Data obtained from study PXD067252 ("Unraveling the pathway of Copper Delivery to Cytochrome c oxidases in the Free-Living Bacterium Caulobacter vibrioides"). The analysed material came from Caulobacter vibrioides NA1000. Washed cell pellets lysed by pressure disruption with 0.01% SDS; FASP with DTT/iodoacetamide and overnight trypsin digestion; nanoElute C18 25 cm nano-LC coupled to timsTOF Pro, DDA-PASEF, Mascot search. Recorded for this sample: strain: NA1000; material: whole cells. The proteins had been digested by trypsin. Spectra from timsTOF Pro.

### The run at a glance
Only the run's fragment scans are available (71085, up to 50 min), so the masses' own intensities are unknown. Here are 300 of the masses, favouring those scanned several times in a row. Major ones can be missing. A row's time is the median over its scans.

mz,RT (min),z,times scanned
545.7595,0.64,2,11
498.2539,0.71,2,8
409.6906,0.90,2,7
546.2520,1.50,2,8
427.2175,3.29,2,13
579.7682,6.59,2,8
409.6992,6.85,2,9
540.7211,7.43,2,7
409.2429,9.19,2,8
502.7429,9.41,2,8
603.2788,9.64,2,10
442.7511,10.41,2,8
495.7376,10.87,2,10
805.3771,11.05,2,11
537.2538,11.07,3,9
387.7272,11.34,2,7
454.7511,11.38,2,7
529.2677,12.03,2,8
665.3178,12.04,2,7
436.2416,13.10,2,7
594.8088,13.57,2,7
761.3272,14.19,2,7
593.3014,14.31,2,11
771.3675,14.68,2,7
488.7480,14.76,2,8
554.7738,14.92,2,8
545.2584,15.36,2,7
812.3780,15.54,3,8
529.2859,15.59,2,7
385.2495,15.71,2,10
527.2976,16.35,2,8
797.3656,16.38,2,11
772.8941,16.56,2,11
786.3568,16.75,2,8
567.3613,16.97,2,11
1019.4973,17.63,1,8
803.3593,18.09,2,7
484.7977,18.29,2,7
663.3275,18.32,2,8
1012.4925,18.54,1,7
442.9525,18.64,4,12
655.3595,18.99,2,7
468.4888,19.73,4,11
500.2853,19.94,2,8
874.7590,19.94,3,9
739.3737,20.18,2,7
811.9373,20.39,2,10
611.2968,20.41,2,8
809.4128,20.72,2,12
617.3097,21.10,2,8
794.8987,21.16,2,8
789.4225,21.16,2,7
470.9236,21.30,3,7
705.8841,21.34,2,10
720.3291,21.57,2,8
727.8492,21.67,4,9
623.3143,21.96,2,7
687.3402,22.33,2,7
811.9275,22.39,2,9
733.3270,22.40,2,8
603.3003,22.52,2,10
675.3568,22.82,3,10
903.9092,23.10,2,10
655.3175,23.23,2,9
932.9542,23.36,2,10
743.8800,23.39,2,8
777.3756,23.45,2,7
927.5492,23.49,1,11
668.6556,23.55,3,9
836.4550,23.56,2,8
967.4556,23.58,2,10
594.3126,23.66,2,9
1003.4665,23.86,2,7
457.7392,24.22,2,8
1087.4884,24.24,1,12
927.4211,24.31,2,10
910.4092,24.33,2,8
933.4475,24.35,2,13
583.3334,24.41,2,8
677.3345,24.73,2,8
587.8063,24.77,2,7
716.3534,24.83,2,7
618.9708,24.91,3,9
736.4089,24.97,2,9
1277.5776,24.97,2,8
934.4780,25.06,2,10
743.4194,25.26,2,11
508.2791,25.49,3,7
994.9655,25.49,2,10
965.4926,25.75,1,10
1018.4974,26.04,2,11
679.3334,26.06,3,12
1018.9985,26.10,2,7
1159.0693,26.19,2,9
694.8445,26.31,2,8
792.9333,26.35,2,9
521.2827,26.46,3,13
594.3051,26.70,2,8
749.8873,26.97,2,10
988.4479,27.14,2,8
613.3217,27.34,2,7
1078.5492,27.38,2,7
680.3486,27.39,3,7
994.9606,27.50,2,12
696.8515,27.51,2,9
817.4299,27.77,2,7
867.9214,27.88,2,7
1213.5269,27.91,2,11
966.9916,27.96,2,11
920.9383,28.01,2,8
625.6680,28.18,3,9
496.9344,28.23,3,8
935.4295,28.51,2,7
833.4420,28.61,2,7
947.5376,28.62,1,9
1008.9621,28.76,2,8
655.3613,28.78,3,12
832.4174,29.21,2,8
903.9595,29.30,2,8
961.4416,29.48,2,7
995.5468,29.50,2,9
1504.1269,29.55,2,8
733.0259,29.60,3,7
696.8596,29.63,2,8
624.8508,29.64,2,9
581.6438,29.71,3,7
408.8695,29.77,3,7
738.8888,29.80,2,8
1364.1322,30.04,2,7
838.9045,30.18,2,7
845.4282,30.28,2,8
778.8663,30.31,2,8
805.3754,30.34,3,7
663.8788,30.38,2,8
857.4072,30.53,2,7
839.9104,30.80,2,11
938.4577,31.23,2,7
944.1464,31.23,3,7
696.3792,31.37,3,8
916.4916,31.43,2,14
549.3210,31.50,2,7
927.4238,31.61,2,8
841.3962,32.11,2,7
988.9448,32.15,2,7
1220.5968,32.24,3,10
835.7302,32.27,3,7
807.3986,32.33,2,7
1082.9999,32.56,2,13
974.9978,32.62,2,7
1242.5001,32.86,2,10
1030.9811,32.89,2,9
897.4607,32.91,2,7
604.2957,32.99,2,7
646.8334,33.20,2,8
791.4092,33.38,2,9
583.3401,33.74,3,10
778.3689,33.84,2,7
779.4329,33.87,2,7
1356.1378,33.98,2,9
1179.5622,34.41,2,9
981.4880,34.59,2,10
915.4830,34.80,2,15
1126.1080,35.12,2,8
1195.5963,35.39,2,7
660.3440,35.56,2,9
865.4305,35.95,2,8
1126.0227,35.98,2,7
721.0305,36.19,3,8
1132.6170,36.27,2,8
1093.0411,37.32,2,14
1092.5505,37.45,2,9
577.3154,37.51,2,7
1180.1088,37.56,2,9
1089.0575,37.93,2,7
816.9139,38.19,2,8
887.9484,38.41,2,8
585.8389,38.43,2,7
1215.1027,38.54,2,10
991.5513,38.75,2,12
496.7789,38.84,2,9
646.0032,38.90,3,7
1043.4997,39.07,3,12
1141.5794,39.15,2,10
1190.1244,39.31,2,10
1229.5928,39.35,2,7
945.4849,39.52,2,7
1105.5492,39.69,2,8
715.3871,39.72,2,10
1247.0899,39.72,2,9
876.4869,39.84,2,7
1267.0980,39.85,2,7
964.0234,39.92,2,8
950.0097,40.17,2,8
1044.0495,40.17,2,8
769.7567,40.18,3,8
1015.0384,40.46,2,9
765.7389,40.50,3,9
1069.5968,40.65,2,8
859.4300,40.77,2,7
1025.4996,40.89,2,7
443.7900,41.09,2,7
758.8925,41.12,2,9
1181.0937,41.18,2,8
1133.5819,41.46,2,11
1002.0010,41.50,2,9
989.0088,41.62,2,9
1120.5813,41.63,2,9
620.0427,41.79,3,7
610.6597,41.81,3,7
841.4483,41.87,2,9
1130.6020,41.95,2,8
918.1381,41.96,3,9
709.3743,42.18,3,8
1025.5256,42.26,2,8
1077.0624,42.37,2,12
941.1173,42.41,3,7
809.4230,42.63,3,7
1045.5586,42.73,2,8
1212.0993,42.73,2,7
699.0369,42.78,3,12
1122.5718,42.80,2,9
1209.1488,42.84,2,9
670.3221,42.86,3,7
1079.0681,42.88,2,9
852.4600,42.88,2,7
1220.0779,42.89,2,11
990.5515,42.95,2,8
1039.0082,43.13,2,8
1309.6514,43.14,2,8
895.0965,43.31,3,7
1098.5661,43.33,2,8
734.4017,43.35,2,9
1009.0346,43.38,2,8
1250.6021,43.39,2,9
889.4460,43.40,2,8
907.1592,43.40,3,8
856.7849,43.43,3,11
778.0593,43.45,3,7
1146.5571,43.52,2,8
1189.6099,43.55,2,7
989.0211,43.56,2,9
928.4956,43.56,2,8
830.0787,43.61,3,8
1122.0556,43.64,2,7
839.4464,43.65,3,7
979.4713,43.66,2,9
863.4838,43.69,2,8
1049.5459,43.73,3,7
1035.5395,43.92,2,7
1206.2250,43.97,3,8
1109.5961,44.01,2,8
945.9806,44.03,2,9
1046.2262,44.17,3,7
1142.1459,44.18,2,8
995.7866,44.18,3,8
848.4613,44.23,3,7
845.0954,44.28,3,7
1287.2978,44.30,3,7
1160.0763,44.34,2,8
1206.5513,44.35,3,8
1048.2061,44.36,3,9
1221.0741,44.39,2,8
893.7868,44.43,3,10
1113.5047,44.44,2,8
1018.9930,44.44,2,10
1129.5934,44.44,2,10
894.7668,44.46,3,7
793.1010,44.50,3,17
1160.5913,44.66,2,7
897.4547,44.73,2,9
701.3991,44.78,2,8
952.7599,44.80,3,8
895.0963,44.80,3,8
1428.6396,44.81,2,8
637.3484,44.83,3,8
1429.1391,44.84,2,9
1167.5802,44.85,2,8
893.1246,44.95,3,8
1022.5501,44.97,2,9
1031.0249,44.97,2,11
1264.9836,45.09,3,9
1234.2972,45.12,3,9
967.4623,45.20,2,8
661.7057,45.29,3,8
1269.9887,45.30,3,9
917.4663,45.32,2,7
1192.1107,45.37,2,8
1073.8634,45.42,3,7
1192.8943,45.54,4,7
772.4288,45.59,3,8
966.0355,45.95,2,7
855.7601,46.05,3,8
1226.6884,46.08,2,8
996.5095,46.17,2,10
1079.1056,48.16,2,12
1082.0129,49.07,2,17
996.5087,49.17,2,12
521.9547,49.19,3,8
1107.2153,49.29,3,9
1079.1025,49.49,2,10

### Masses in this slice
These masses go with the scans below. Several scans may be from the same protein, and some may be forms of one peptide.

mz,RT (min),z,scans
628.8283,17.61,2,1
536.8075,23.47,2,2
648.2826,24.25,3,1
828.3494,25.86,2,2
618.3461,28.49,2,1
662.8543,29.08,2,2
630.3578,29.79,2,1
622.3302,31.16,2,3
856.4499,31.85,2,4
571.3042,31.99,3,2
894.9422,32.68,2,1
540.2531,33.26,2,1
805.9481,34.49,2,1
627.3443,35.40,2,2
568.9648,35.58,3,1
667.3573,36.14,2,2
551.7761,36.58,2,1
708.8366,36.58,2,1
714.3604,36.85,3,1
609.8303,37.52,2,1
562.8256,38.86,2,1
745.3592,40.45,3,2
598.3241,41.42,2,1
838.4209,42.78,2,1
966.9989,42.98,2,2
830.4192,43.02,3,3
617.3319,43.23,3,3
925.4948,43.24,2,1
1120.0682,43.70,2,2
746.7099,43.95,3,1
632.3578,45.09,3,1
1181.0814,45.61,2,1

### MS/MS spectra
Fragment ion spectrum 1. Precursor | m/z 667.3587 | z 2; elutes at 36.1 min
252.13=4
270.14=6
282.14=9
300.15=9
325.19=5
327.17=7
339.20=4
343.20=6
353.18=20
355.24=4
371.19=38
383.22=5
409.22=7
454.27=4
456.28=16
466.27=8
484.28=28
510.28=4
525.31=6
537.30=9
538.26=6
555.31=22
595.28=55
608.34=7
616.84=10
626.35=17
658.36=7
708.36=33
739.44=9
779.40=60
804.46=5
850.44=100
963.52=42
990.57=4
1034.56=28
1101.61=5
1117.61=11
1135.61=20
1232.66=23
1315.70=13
What it could be:
1) TPTAIAAIGEYAR | 99%
Ions assigned:
mz,ion
850.44,y_8
779.40,y_7
595.28,y_5
963.52,y_9
371.19,b_4
708.36,y_6
1034.56,y_10
484.28,b_5
1232.66,y_12
555.31,b_6
353.18,b_4-H2O
1135.61,y_11
626.35,b_7
456.28,a_5
1117.61,y_11-H2O
616.84,y_12 2+
739.44,b_8
300.15,b_3
282.14,b_3-H2O
537.30,b_6-H2O
466.27,b_5-H2O
409.22,y_3
608.34,b_7-H2O
658.36,precursor-H2O 2+
538.26,y_4
270.14,int PTA
343.20,a_4
525.31,int PTAIAA
454.27,int PTAIA

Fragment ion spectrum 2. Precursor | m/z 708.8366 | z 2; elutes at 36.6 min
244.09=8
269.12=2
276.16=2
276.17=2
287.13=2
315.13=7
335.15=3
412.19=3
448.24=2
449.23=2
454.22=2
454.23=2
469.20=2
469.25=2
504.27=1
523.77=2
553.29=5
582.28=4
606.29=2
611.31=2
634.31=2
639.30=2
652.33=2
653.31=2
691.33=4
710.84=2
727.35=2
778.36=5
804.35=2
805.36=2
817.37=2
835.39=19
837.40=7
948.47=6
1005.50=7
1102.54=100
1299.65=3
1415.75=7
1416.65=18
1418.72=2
What it could be:
1) ADGAPGLGSGWLC[+57.0215]R | 99%
Ions assigned:
mz,ion
1102.54,y_10
835.39,y_7
244.09,b_3
315.13,b_4
1005.50,y_9
948.47,y_8
778.36,y_6
582.28,b_7
691.33,y_5
335.15,y_2
412.19,b_5
287.13,a_4
634.31,y_4
469.20,b_6
448.24,y_3
817.37,y_7-H2O

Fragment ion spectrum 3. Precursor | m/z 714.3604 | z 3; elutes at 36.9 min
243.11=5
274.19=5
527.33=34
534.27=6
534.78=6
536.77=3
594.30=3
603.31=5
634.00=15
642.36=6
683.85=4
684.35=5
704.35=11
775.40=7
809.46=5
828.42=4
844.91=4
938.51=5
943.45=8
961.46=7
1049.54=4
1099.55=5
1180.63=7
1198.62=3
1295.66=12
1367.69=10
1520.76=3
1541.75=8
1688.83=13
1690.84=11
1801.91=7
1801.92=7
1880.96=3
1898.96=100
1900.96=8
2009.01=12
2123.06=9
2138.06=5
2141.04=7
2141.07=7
What it could be:
1) GGQPLFDRVEVDDADPAALR | 90%
Ions assigned:
mz,ion
1898.96,y_17
527.33,y_5
1688.83,y_15
2009.01,y_18-H2O
1541.75,y_14
943.45,y_9
1801.91,y_16
1180.63,b_11-H2O
2141.07,precursor
642.36,y_6
243.11,b_3
1099.55,b_10
828.42,y_8
844.91,y_15 2+
1198.62,b_11
1880.96,y_17-H2O

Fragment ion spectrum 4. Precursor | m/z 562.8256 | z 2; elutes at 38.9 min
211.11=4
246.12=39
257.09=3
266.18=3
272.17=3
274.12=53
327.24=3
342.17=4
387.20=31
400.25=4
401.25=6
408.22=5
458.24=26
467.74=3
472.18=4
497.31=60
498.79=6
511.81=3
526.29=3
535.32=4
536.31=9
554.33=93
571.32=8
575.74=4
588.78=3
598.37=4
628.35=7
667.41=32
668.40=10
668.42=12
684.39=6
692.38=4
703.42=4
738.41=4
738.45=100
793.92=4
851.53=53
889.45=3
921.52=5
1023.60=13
What it could be:
1) SWIALGPPVGK | 99%
Ions assigned:
mz,ion
738.45,y_8
554.33,y_6
497.31,y_5
851.53,y_9
274.12,b_2
246.12,a_2
667.41,y_7
387.20,b_3
458.24,b_4
571.32,b_5
628.35,b_6
921.52,b_9
400.25,y_4

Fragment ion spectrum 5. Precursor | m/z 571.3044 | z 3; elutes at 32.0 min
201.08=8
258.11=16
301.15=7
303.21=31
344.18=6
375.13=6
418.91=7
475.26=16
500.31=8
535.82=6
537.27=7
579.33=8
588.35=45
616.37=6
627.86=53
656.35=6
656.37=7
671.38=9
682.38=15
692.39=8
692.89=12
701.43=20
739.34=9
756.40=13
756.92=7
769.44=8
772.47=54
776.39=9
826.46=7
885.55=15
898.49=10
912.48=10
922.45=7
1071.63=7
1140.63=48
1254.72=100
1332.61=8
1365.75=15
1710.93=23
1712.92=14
What it could be:
1) AEGAEPSANLALLGDKR | 99%
Ions assigned:
mz,ion
1254.72,y_12
772.47,y_7
627.86,y_12 2+
1140.63,y_11-NH3
588.35,y_5
303.21,y_2
701.43,y_6
475.26,y_4
258.11,b_3
1365.75,y_13-H2O
885.55,y_8
756.40,y_15 2+
692.89,y_13 2+ M+1
201.08,b_2
579.33,y_11 2+
500.31,y_9 2+
692.39,y_13 2+
301.15,int GDK
535.82,y_10 2+

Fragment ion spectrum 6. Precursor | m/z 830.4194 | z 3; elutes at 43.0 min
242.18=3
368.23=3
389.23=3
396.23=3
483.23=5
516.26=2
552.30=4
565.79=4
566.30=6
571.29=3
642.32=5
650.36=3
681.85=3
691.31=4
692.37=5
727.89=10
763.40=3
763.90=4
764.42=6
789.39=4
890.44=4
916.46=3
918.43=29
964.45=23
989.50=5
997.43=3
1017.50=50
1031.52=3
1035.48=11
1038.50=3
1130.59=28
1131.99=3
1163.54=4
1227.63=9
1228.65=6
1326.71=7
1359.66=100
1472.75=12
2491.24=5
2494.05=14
What it could be:
1) KAGEGGAAFEVLPVGAAPTMMDELK | 99%
Ions assigned:
mz,ion
1359.66,y_13
1017.50,b_11
918.43,b_10
1130.59,b_12
964.45,y_8
1472.75,y_14
1035.48,y_9
727.89,b_16 2+
1227.63,b_13
1326.71,b_14
483.23,b_6-NH3
989.50,a_11
642.32,b_8
692.37,b_15 2+
1163.54,y_11
565.79,b_12 2+
789.39,b_9
890.44,a_10
396.23,int PVGAA
242.18,y_2-H2O
571.29,b_7
763.40,b_17 2+
389.23,y_3

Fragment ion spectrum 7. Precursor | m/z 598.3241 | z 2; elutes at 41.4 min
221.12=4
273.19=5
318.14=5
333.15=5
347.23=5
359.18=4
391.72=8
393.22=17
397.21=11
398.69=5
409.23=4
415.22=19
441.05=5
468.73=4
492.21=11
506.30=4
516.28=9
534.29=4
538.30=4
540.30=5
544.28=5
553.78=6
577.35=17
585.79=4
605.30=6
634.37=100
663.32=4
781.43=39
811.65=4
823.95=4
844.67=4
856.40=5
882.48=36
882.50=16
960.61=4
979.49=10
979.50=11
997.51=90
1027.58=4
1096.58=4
What it could be:
1) VVDTFGALFAR | 99%
Ions assigned:
mz,ion
634.37,y_6
997.51,y_9
781.43,y_7
882.48,y_8
415.22,b_4
577.35,y_5
393.22,y_3
397.21,b_4-H2O
979.50,y_9-H2O
544.28,b_5-H2O
1096.58,y_10
506.30,y_4

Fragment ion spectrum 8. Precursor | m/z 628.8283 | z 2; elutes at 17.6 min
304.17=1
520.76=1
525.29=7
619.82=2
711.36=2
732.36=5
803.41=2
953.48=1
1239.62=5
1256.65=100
What it could be:
1) FRELADAHAAR | 90%
Ions assigned:
mz,ion
1256.65,precursor
525.29,y_5
732.36,b_6
711.36,y_7
803.41,b_7
619.82,precursor-H2O 2+
953.48,y_9
304.17,b_2

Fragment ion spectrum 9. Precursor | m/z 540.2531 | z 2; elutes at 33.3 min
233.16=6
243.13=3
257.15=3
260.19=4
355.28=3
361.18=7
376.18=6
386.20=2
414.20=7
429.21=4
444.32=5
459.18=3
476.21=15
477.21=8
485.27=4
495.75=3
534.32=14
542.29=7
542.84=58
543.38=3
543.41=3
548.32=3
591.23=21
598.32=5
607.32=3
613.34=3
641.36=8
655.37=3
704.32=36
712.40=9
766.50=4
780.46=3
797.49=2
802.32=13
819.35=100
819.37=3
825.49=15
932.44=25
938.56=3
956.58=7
What it could be:
1) FLDLDDEGR | 99%
Ions assigned:
mz,ion
819.35,y_7
704.32,y_6
932.44,y_8
591.23,y_5
476.21,y_4
802.32,y_7-NH3
361.18,y_3
376.18,b_3
233.16,a_2
459.18,y_4-NH3

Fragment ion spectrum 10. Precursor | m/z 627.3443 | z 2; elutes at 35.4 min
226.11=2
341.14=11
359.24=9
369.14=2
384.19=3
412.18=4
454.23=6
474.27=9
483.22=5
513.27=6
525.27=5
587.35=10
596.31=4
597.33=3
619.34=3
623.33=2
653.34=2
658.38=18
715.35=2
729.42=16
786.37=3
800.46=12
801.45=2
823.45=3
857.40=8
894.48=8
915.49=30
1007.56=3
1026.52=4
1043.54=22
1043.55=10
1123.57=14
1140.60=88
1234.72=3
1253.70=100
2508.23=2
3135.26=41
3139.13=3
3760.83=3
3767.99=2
What it could be:
1) LPQDAAALDALR | 99%
Ions assigned:
mz,ion
1140.60,y_11
915.49,y_9
1043.54,y_10
658.38,y_6
729.42,y_7
1123.57,y_11-NH3
800.46,y_8
341.14,int PQD
587.35,y_5
359.24,y_3
474.27,y_4
513.27,y_10-H2O 2+
454.23,b_4
525.27,b_5
483.22,int PQDAA
1026.52,y_10-NH3
412.18,int PQDA
596.31,b_6

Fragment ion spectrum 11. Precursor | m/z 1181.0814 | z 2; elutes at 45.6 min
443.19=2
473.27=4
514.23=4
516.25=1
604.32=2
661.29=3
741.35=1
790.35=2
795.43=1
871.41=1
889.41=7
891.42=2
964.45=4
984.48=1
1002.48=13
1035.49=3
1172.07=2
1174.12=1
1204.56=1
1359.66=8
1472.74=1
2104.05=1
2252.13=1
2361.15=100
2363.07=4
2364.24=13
Against scan 6, this peptide measures about 128.09 Da lighter. Shared peaks include that scan's y_8, y_9, y_13 and y_14. Shifted by that mass: scan 6's b_7 to 443.19 (b_6 here), b_8 to 514.23 (b_7 here), b_9 to 661.29 (b_8 here), b_10 to 790.35 (b_9 here), b_11 to 889.41 (b_10 here).
What it could be:
1) AGEGGAAFEVLPVGAAPTMMDELK | 90%
Ions assigned:
mz,ion
2361.15,precursor
1002.48,b_11
1359.66,y_13
889.41,b_10
964.45,y_8
514.23,b_7
1035.49,y_9
661.29,b_8
790.35,b_9
1172.07,precursor-H2O 2+
443.19,b_6
1472.74,y_14
2104.05,y_21
984.48,b_11-H2O

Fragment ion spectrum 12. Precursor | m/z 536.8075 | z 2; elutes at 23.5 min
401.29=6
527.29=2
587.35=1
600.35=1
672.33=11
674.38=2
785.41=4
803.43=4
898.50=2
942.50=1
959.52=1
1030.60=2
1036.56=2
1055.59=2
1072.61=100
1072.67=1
What it could be:
1) LRESADILR | 99%
Ions assigned:
mz,ion
1072.61,precursor
672.33,b_6
401.29,y_3
803.43,y_7
785.41,b_7
674.38,y_6
898.50,b_8
942.50,y_8-NH3
959.52,y_8
587.35,y_5

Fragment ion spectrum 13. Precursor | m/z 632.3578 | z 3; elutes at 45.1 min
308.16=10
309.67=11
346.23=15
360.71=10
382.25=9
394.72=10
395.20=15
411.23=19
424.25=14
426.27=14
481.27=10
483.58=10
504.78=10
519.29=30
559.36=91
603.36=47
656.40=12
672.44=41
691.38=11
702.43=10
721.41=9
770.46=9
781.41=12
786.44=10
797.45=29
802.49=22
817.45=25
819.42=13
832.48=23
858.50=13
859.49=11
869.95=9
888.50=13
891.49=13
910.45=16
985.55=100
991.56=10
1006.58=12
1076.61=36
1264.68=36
What it could be:
1) VVGVVAASNLPADVPAFLR | 90%
Ions assigned:
mz,ion
985.55,y_9
603.36,y_5
797.45,b_9
817.45,y_7
888.50,y_8
702.43,y_6
Further peaks fit a co-eluting peptide: APGVLGHSVAFGELTIVAR (3+), giving y_5 559.36, y_6 672.44, y_8 858.50, y_10 1076.61

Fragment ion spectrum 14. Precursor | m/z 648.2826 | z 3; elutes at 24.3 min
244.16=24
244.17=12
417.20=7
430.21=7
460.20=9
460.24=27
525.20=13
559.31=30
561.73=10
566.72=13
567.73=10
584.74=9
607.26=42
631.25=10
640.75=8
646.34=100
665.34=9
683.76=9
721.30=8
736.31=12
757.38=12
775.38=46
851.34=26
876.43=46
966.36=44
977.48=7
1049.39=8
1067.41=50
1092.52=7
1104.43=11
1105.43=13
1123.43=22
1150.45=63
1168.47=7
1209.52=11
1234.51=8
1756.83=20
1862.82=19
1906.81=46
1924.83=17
What it could be:
1) MRDGFEDDTTESVSEPK | 99%
Ions assigned:
mz,ion
646.34,y_6
1150.45,b_10-H2O
1067.41,b_9
876.43,y_8
775.38,y_7
966.36,b_8
607.26,b_5
559.31,y_5
460.24,y_4
851.34,b_7
244.16,y_2
525.20,b_9-H2O 2+
736.31,b_6
757.38,y_7-H2O
460.20,b_4
683.76,b_12-H2O 2+
584.74,b_10 2+
640.75,b_11-NH3 2+
1049.39,b_9-H2O
430.21,y_8-NH3 2+
977.48,y_9
1168.47,b_10
417.20,int TESV

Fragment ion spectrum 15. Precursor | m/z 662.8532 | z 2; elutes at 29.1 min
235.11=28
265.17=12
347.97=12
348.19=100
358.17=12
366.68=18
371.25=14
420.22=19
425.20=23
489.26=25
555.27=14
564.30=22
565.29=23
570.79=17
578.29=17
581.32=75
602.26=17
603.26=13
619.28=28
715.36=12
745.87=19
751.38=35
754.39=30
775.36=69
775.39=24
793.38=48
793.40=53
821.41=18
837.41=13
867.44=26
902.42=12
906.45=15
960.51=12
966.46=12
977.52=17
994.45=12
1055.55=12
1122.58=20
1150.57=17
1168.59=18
What it could be:
1) AIYALPDSYRR | 99%
Ions assigned:
mz,ion
348.19,b_3
581.32,y_4
793.40,y_6
619.28,int PDSYR
489.26,y_8 2+
775.39,y_6-H2O
1122.58,y_9-H2O
977.52,y_8
570.79,y_9 2+
1150.57,b_10
960.51,y_8-NH3

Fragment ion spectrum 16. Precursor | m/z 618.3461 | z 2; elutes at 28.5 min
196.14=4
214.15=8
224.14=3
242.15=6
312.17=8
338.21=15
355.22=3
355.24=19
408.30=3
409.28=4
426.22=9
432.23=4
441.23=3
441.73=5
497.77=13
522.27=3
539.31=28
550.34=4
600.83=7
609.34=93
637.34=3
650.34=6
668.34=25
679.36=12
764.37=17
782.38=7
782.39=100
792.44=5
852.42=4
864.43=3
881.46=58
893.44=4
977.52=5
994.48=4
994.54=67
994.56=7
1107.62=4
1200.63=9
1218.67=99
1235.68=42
What it could be:
1) QLLVNELNHR | 99%
Ions assigned:
mz,ion
782.39,y_6
609.34,precursor-H2O 2+
994.54,y_8
881.46,y_7
1235.68,precursor
539.31,y_4
668.34,y_5
355.24,b_3
764.37,y_6-H2O
338.21,b_3-NH3
497.77,y_8 2+
426.22,y_3
214.15,a_2
312.17,y_2
650.34,y_5-H2O
242.15,b_2
977.52,y_8-NH3
1107.62,y_9
432.23,y_7-H2O 2+
550.34,b_5-H2O
224.14,b_2-H2O
864.43,y_7-NH3
441.23,y_7 2+
522.27,y_4-NH3

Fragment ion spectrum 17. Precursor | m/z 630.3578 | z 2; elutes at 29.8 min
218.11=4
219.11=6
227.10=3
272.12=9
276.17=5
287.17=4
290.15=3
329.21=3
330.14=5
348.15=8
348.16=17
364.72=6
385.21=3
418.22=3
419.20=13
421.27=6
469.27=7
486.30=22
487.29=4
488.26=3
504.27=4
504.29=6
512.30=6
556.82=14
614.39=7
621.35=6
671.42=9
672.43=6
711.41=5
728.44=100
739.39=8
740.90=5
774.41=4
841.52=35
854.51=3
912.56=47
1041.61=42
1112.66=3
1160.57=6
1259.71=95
What it could be:
1) FAEALGGKPITR | 99%
Ions assigned:
mz,ion
728.44,y_7
1259.71,precursor
912.56,y_9
1041.61,y_10
841.52,y_8
486.30,y_4
348.16,b_3
556.82,y_11 2+
419.20,b_4
671.42,y_6
272.12,int AEA
469.27,y_4-NH3
614.39,y_5
421.27,y_8 2+
512.30,y_10-H2O 2+
364.72,y_7 2+
621.35,precursor-H2O 2+
219.11,b_2
276.17,y_2
711.41,y_7-NH3
330.14,b_3-H2O
774.41,b_8
385.21,int AEAL
1112.66,y_11

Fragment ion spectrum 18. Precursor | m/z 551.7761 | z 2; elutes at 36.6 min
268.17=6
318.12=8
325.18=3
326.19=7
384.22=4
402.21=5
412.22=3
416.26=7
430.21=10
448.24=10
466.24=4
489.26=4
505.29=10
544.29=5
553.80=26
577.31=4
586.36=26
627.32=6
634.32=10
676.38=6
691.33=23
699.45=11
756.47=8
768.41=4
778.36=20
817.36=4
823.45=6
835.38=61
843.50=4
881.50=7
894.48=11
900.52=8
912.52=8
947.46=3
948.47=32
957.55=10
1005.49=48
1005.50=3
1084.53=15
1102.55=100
Compared with scan 2, this peptide measures about 314.12 Da lighter. Recurring here: that scan's y_3, y_4, y_5, y_6, y_7, y_8 and y_9. Shifted by that mass: that scan's b_7 to 268.17 (b_3 here).
What it could be:
1) PGLGSGWLC[+57.0215]R | 99%
Ions assigned:
mz,ion
1102.55,precursor
835.38,y_7
948.47,y_8
691.33,y_5
778.36,y_6
634.32,y_4
448.24,y_3
318.12,y_2-NH3
268.17,b_3
768.41,b_8
384.22,a_5
817.36,y_7-H2O
325.18,b_4
412.22,b_5
1005.50,y_9

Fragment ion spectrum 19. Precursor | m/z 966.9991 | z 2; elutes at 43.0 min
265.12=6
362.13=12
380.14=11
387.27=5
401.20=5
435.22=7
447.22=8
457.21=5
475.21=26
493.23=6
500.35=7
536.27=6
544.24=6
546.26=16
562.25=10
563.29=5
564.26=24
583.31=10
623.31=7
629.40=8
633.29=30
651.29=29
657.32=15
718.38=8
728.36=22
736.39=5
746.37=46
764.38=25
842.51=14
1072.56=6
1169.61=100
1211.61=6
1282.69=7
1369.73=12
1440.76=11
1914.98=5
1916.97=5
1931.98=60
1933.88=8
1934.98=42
What it could be:
1) EYSIASLPDDGGVELIVR | 99%
Ions assigned:
mz,ion
1169.61,y_11
746.37,b_7-H2O
633.29,b_6-H2O
651.29,b_6
475.21,b_4-H2O
764.38,b_7
564.26,b_5
546.26,b_5-H2O
842.51,y_8
1369.73,y_13
362.13,b_3-H2O
380.14,b_3
1440.76,y_14
629.40,y_5
1282.69,y_12
435.22,int YSIA
500.35,y_4
623.31,a_6
1072.56,y_10
493.23,b_4
265.12,a_2
536.27,a_5
387.27,y_3
736.39,a_7

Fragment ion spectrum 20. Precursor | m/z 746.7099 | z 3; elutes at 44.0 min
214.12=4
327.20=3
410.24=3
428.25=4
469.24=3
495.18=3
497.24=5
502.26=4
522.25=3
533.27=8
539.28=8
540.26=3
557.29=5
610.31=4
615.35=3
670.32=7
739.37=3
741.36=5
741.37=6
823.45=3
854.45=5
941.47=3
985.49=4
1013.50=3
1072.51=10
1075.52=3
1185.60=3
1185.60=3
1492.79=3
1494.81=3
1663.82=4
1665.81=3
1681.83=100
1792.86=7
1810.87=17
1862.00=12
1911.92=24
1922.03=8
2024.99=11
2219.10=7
What it could be:
1) VNLTEPGNDLISMLAHGEATR | 99%
Ions assigned:
mz,ion
1681.83,y_16
1911.92,y_18
1810.87,y_17
2024.99,y_19
1072.51,y_10
533.27,y_5
539.28,b_5-H2O
1792.86,y_17-H2O
670.32,y_6
741.37,y_7
557.29,b_5
497.24,int PGNDL
854.45,y_8
214.12,b_2
985.49,y_9
428.25,b_4
1663.82,y_16-H2O
540.26,b_5-NH3
327.20,b_3
1185.60,y_11
410.24,b_4-H2O

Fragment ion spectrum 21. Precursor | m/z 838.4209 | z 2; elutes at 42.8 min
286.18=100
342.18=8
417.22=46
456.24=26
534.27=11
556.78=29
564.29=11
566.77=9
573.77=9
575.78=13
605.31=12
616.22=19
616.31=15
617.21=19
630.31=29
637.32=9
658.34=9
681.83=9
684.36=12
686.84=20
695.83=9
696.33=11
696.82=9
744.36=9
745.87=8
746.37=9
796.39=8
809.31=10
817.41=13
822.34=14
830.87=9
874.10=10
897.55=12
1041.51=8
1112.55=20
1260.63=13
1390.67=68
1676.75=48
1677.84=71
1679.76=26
What it could be:
1) SPLSALDKNDAFMPLG | 99%
Ions assigned:
mz,ion
286.18,y_3
1390.67,b_13
417.22,y_4
630.31,b_12 2+
556.78,b_11 2+
456.24,b_5
1112.55,b_11
686.84,b_13-H2O 2+
684.36,b_7
564.29,y_5
696.33,b_13 2+ M+1
637.32,y_12-H2O 2+
695.83,b_13 2+
744.36,b_14 2+
746.37,y_14 2+
1041.51,b_10
342.18,int MPL

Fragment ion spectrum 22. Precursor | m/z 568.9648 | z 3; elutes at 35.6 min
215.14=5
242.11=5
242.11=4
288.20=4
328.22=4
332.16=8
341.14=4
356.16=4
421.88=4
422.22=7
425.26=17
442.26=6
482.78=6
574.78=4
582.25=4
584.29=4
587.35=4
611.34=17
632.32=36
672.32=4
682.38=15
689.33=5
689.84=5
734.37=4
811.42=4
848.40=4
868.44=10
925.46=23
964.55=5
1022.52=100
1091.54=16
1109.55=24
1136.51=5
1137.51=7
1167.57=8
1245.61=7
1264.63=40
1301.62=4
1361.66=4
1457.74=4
What it could be:
1) TLLNPGSPGGEAWHLR | 65%
2) TLLNPGSPGGEAWHIR | 30%
Ions assigned, taking the likeliest candidate:
mz,ion
1022.52,y_9
632.32,y_12 2+
1109.55,y_10
925.46,y_8
425.26,y_3
611.34,y_4
1091.54,y_10-H2O
682.38,y_5
868.44,y_7
1245.61,y_12-H2O
442.26,b_4
215.14,b_2
689.33,y_13 2+
689.84,y_13 2+ M+1
574.78,y_11-H2O 2+
288.20,y_2
328.22,b_3
242.11,int PGS
811.42,y_6
341.14,int PGGE
356.16,int NPGS

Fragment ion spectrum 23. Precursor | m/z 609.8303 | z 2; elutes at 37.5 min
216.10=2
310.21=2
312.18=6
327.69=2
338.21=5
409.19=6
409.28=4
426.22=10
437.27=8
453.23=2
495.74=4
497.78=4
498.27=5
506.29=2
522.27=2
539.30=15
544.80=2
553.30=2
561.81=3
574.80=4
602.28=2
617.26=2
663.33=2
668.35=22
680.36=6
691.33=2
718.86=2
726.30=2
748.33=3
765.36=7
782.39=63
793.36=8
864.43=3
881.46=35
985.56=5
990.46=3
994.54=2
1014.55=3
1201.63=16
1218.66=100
Compared with scan 16, this peptide measures about 17.03 Da lighter. Recurring here: that scan's y_2, y_3, y_4, y_5, y_6, y_7, y_8 and y_8 2+. Moved by the same mass: that scan's b_3 to 338.21.
What it could be:
1) [-17.0265]-QLLVNELNHR | 99%
Ions assigned:
mz,ion
1218.66,precursor
782.39,y_6
881.46,y_7
668.35,y_5
539.30,y_4
426.22,y_3
437.27,b_4
765.36,y_6-NH3
409.19,y_3-NH3
680.36,b_6
312.18,y_2
338.21,b_3
497.78,y_8 2+
409.28,a_4
864.43,y_7-NH3
310.21,a_3
994.54,y_8
522.27,y_4-NH3
663.33,b_6-NH3

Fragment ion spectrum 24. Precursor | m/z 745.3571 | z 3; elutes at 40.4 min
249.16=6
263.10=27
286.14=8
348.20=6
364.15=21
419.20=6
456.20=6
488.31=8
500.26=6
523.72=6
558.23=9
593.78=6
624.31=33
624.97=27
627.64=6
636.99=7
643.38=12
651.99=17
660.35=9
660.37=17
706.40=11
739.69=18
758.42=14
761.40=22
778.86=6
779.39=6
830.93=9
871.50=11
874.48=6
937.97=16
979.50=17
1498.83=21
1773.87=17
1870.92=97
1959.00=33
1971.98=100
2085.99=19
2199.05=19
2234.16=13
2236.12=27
What it could be:
1) FDTPDC[+57.0215]STRPWIDGLNALR | 90%
Ions assigned:
mz,ion
1971.98,y_17
1870.92,y_16
624.31,y_16 3+
263.10,b_2
364.15,b_3
1498.83,y_13
739.69,precursor-NH3 3+
1773.87,y_15
758.42,y_7
643.38,y_6
871.50,y_8
706.40,y_12 2+
558.23,b_5-H2O

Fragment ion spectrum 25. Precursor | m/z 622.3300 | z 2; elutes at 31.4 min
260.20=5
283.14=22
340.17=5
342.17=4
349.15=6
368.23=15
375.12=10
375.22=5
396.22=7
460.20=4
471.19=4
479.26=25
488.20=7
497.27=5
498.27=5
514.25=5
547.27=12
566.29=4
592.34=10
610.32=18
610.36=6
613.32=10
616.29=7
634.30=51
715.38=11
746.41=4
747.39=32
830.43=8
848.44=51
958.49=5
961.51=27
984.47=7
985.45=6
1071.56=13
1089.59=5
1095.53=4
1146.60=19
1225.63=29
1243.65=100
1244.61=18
What it could be:
1) PGQLTISGDDLK | 99%
Ions assigned:
mz,ion
1243.65,precursor
848.44,y_8
634.30,y_6
747.39,y_7
961.51,y_9
479.26,b_5-H2O
283.14,b_3
1146.60,y_11
368.23,a_4
1071.56,y_10-H2O
547.27,y_5
613.32,precursor-H2O 2+
375.12,int SGDD
592.34,b_6-H2O
830.43,y_8-H2O
984.47,b_10
616.29,y_6-H2O
396.22,b_4
610.36,b_6
375.22,y_3
1089.59,y_10
260.20,y_2
497.27,b_5

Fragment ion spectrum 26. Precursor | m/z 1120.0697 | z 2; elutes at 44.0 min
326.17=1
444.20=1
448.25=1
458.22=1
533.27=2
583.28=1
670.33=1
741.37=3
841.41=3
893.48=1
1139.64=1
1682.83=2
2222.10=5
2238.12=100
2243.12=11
What it could be:
1) VNLTEPGNDLISMLAHGEATR via the M+1 peak | 55%
Ions assigned:
mz,ion
2238.12,precursor
841.41,y_16 2+
741.37,y_7
533.27,y_5
670.33,y_6

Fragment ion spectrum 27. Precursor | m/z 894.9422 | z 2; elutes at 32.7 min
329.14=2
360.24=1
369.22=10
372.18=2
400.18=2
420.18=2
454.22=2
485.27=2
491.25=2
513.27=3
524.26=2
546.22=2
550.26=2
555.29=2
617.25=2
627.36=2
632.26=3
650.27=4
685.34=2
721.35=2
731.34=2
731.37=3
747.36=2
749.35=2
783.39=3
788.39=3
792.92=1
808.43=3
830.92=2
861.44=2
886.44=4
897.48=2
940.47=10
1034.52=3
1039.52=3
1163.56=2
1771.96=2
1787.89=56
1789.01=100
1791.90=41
What it could be:
1) AAADAILENHLDGEPPR | 90%
Ions assigned:
mz,ion
369.22,y_3
886.44,precursor-NH3 2+
513.27,b_6
1034.52,y_9
783.39,y_7
788.39,y_14 2+
400.18,b_5
1163.56,y_10
485.27,a_6
555.29,y_5
329.14,b_4

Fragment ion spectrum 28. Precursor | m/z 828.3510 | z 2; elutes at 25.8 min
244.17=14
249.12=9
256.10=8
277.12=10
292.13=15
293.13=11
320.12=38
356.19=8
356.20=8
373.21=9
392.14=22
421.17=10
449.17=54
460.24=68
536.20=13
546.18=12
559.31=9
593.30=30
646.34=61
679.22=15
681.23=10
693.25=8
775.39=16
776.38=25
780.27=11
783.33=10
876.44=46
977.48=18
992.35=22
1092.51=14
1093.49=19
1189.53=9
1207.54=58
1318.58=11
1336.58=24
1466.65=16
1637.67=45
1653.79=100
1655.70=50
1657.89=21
Compared with scan 14, this peptide measures about 287.14 Da lighter. Shared peaks include that scan's y_2, y_4, y_5, y_6, y_7, y_8 and y_9. Shifted by that mass: that scan's b_5 to 320.12 (b_3 here), b_6 to 449.17 (b_4 here), b_8 to 679.22 (b_6 here), b_9 to 780.27 (b_7 here).
What it could be:
1) DGFEDDTTESVSEPK | 99%
Ions assigned:
mz,ion
460.24,y_4
646.34,y_6
1207.54,y_11
449.17,b_4
1655.70,precursor
876.44,y_8
320.12,b_3
1336.58,y_12
392.14,int FED
992.35,b_9-H2O
977.48,y_9
775.39,y_7
679.22,b_6
292.13,a_3
244.17,y_2
1092.51,y_10
546.18,b_5-H2O
780.27,b_7
1318.58,y_12-H2O
421.17,a_4
277.12,int FE
249.12,int FE-CO
1189.53,y_11-H2O
559.31,y_5
373.21,y_3

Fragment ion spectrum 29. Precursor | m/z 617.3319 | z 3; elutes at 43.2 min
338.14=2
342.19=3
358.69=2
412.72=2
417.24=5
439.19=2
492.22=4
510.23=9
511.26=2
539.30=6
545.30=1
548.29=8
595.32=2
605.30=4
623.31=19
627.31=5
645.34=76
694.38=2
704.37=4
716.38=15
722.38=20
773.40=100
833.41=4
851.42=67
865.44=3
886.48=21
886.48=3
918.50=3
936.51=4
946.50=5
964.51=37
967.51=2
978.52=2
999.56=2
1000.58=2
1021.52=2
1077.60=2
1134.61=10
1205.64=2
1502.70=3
What it could be:
1) EAHTALVEILGAPMLER | 99%
Ions assigned:
mz,ion
773.40,y_7
645.34,y_5
851.42,b_8
964.51,b_9
886.48,y_8
722.38,b_7
623.31,b_6
716.38,y_6
1134.61,b_11
510.23,b_5
548.29,y_4
539.30,b_10 2+
946.50,b_9-H2O
417.24,y_3
833.41,b_8-H2O
936.51,a_9
704.37,b_7-H2O
492.22,b_5-H2O
605.30,b_6-H2O
338.14,b_3
439.19,b_4
358.69,y_6 2+
694.38,a_7
999.56,y_9
1077.60,b_10
595.32,a_6

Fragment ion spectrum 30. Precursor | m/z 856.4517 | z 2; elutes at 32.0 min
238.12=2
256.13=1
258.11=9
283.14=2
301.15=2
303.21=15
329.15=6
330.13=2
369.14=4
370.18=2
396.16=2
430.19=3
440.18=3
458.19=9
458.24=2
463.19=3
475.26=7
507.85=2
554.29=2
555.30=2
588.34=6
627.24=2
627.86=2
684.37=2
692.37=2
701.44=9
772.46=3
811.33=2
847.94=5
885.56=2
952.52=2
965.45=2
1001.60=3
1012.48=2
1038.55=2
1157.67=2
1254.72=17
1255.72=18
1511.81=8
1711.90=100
The same neutral mass as scan 5, in a different charge state and at about the same time. Shared peaks include scan 5's y_2, y_4, y_5, y_6, y_7, y_8, y_12 and y_12 2+.
What it could be:
1) AEGAEPSANLALLGDKR | 99%
Ions assigned:
mz,ion
1711.90,precursor
1255.72,y_12 M+1
1254.72,y_12
303.21,y_2
458.19,b_5
258.11,b_3
701.44,y_6
1511.81,y_15
475.26,y_4
329.15,b_4
588.34,y_5
847.94,precursor-NH3 2+
440.18,b_5-H2O
772.46,y_7
430.19,a_5
458.24,y_4-NH3
1157.67,y_11
370.18,int PSAN
301.15,a_4
692.37,y_13 2+
885.56,y_8
627.86,y_12 2+
256.13,int PSA

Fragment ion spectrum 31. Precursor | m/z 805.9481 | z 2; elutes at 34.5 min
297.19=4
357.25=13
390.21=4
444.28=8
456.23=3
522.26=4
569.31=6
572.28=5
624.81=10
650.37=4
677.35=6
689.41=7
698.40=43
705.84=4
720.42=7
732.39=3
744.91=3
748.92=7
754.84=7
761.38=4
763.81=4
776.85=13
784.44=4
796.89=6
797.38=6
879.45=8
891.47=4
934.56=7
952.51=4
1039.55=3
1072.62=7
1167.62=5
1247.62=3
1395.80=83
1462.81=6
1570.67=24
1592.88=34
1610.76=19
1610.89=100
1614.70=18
What it could be:
1) NTPAGVHTLYISPLK | 90%
Ions assigned:
mz,ion
1610.89,precursor
1395.80,y_13
698.40,y_13 2+
357.25,y_3
444.28,y_4
720.42,y_6
748.92,y_14 2+
689.41,y_13-H2O 2+
934.56,y_8
677.35,b_7
1167.62,b_11
891.47,b_9
522.26,b_6-H2O

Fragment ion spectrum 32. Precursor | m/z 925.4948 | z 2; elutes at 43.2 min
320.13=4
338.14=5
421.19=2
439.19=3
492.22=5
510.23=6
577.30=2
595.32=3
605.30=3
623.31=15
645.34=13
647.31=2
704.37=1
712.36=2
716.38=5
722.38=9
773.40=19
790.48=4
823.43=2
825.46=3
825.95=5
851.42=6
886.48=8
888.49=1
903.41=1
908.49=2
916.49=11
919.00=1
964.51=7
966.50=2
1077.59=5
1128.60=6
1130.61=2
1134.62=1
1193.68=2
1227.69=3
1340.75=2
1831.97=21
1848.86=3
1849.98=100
Same neutral mass as scan 29, at another charge and at about the same time. The peaks in common include that scan's b_8, b_9, b_10, b_11, y_5, y_6, y_7 and y_8.
What it could be:
1) EAHTALVEILGAPMLER | 99%
Ions assigned:
mz,ion
1849.98,precursor
773.40,y_7
623.31,b_6
645.34,y_5
916.49,precursor-H2O 2+
722.38,b_7
886.48,y_8
964.51,b_9
1128.60,y_10
510.23,b_5
851.42,b_8
338.14,b_3
492.22,b_5-H2O
716.38,y_6
1077.59,b_10
320.13,b_3-H2O
439.19,b_4
605.30,b_6-H2O
1227.69,y_11
825.46,y_15 2+
595.32,a_6
421.19,b_4-H2O
1340.75,y_12
823.43,a_8
1134.62,b_11
704.37,b_7-H2O

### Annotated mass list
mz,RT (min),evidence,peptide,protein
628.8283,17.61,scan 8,FRELADAHAAR,Oxacillin resistance-associated protein fmtC (A0A0H3C9V2)
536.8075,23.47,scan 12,LRESADILR,NADPH--hemoprotein reductase (A0A0H3CBK6)
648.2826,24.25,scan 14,MRDGFEDDTTESVSEPK,"Zinc metallohydrolase, glyoxalase II family (A0A0H3C3I8)"
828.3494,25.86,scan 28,DGFEDDTTESVSEPK,"Zinc metallohydrolase, glyoxalase II family (A0A0H3C3I8)"
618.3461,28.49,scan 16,QLLVNELNHR,histidine kinase (A0A0H3CB45)
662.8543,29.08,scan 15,AIYALPDSYRR,"Zinc metallohydrolase, glyoxalase II family (A0A0H3C3I8)"
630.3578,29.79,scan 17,FAEALGGKPITR,"Zinc metallohydrolase, glyoxalase II family (A0A0H3C3I8)"
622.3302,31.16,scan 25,PGQLTISGDDLK,histidine kinase (A0A0H3CB45)
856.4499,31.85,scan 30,AEGAEPSANLALLGDKR,Oxacillin resistance-associated protein fmtC (A0A0H3C9V2)
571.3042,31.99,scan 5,AEGAEPSANLALLGDKR,Oxacillin resistance-associated protein fmtC (A0A0H3C9V2)
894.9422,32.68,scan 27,AAADAILENHLDGEPPR,ATP-dependent helicase (A0A0H3C9U7)
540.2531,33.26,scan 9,FLDLDDEGR,Zinc dependent phospholipase C/S1-P1 nuclease-family protein (A0A0H3C6P5)
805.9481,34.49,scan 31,NTPAGVHTLYISPLK,ATP-dependent helicase (A0A0H3C9U7)
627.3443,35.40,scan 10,LPQDAAALDALR,NADPH--hemoprotein reductase (A0A0H3CBK6)
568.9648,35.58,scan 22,TLLNPGSPGGEAWHLR (I or L uncertain),NADPH--hemoprotein reductase (A0A0H3CBK6)
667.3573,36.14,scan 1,TPTAIAAIGEYAR,Zinc dependent phospholipase C/S1-P1 nuclease-family protein (A0A0H3C6P5)
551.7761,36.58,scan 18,PGLGSGWLC[+57.0215]R,NADPH--hemoprotein reductase (A0A0H3CBK6)
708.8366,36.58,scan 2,ADGAPGLGSGWLC[+57.0215]R,NADPH--hemoprotein reductase (A0A0H3CBK6)
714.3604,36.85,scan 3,GGQPLFDRVEVDDADPAALR,NADPH--hemoprotein reductase (A0A0H3CBK6)
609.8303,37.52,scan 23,[-17.0265]-QLLVNELNHR,histidine kinase (A0A0H3CB45)
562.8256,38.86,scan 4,SWIALGPPVGK,Oxacillin resistance-associated protein fmtC (A0A0H3C9V2)
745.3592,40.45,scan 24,FDTPDC[+57.0215]STRPWIDGLNALR,OmdA-family protein (A0A0H3C7M3)
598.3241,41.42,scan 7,VVDTFGALFAR,"Zinc metallohydrolase, glyoxalase II family (A0A0H3C3I8)"
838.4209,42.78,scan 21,SPLSALDKNDAFMPLG,histidine kinase (A0A0H3CB45)
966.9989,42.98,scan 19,EYSIASLPDDGGVELIVR,NADPH--hemoprotein reductase (A0A0H3CBK6)
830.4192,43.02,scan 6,KAGEGGAAFEVLPVGAAPTMMDELK,Oxacillin resistance-associated protein fmtC (A0A0H3C9V2)
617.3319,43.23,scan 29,EAHTALVEILGAPMLER,NADPH--hemoprotein reductase (A0A0H3CBK6)
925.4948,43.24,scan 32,EAHTALVEILGAPMLER,NADPH--hemoprotein reductase (A0A0H3CBK6)
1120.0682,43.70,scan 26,VNLTEPGNDLISMLAHGEATR via the M+1 peak (uncertain),"Cytochrome p450 (A0A0H3C2M5), if the peptide is right"
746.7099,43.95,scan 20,VNLTEPGNDLISMLAHGEATR,Cytochrome p450 (A0A0H3C2M5)
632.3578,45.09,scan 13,VVGVVAASNLPADVPAFLR,Zinc dependent phospholipase C/S1-P1 nuclease-family protein (A0A0H3C6P5)
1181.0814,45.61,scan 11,AGEGGAAFEVLPVGAAPTMMDELK,Oxacillin resistance-associated protein fmtC (A0A0H3C9V2)

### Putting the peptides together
- Scans 1, 9 and 13: 3 peptides of Zinc dependent phospholipase C/S1-P1 nuclease-family protein (CCNA_01183, A0A0H3C6P5). These scans cover residues 33-64 and 85-93 of its 342 residues.
- Scans 2, 3, 10, 12, 18, 19, 22, 29 and 32: 8 peptides of NADPH--hemoprotein reductase (CCNA_03159, A0A0H3CBK6). These scans cover residues 166-185, 217-232, 280-291, 309-326, 331-344, 447-455 and 476-492 of its 504 residues.
- Scans 4, 5, 6, 8, 11 and 30: 5 peptides of Oxacillin resistance-associated protein fmtC (CCNA_02127, A0A0H3C9V2). These scans cover residues 227-243, 262-272, 283-293 and 344-368 of its 553 residues.
- Scans 7, 14, 15, 17 and 28: 5 peptides of Zinc metallohydrolase, glyoxalase II family (CCNA_00399, A0A0H3C3I8). These scans cover residues 1-17, 89-100, 177-187 and 309-319 of its 365 residues.
- Scans 16, 21, 23 and 25: 3 peptides of histidine kinase (CCNA_02637, A0A0H3CB45). These scans cover residues 138-147, 215-226 and 323-338 of its 338 residues.
- Scans 27 and 31: 2 peptides of ATP-dependent helicase (CCNA_02121, A0A0H3C9U7). These scans cover residues 68-82 and 417-433 of its 859 residues.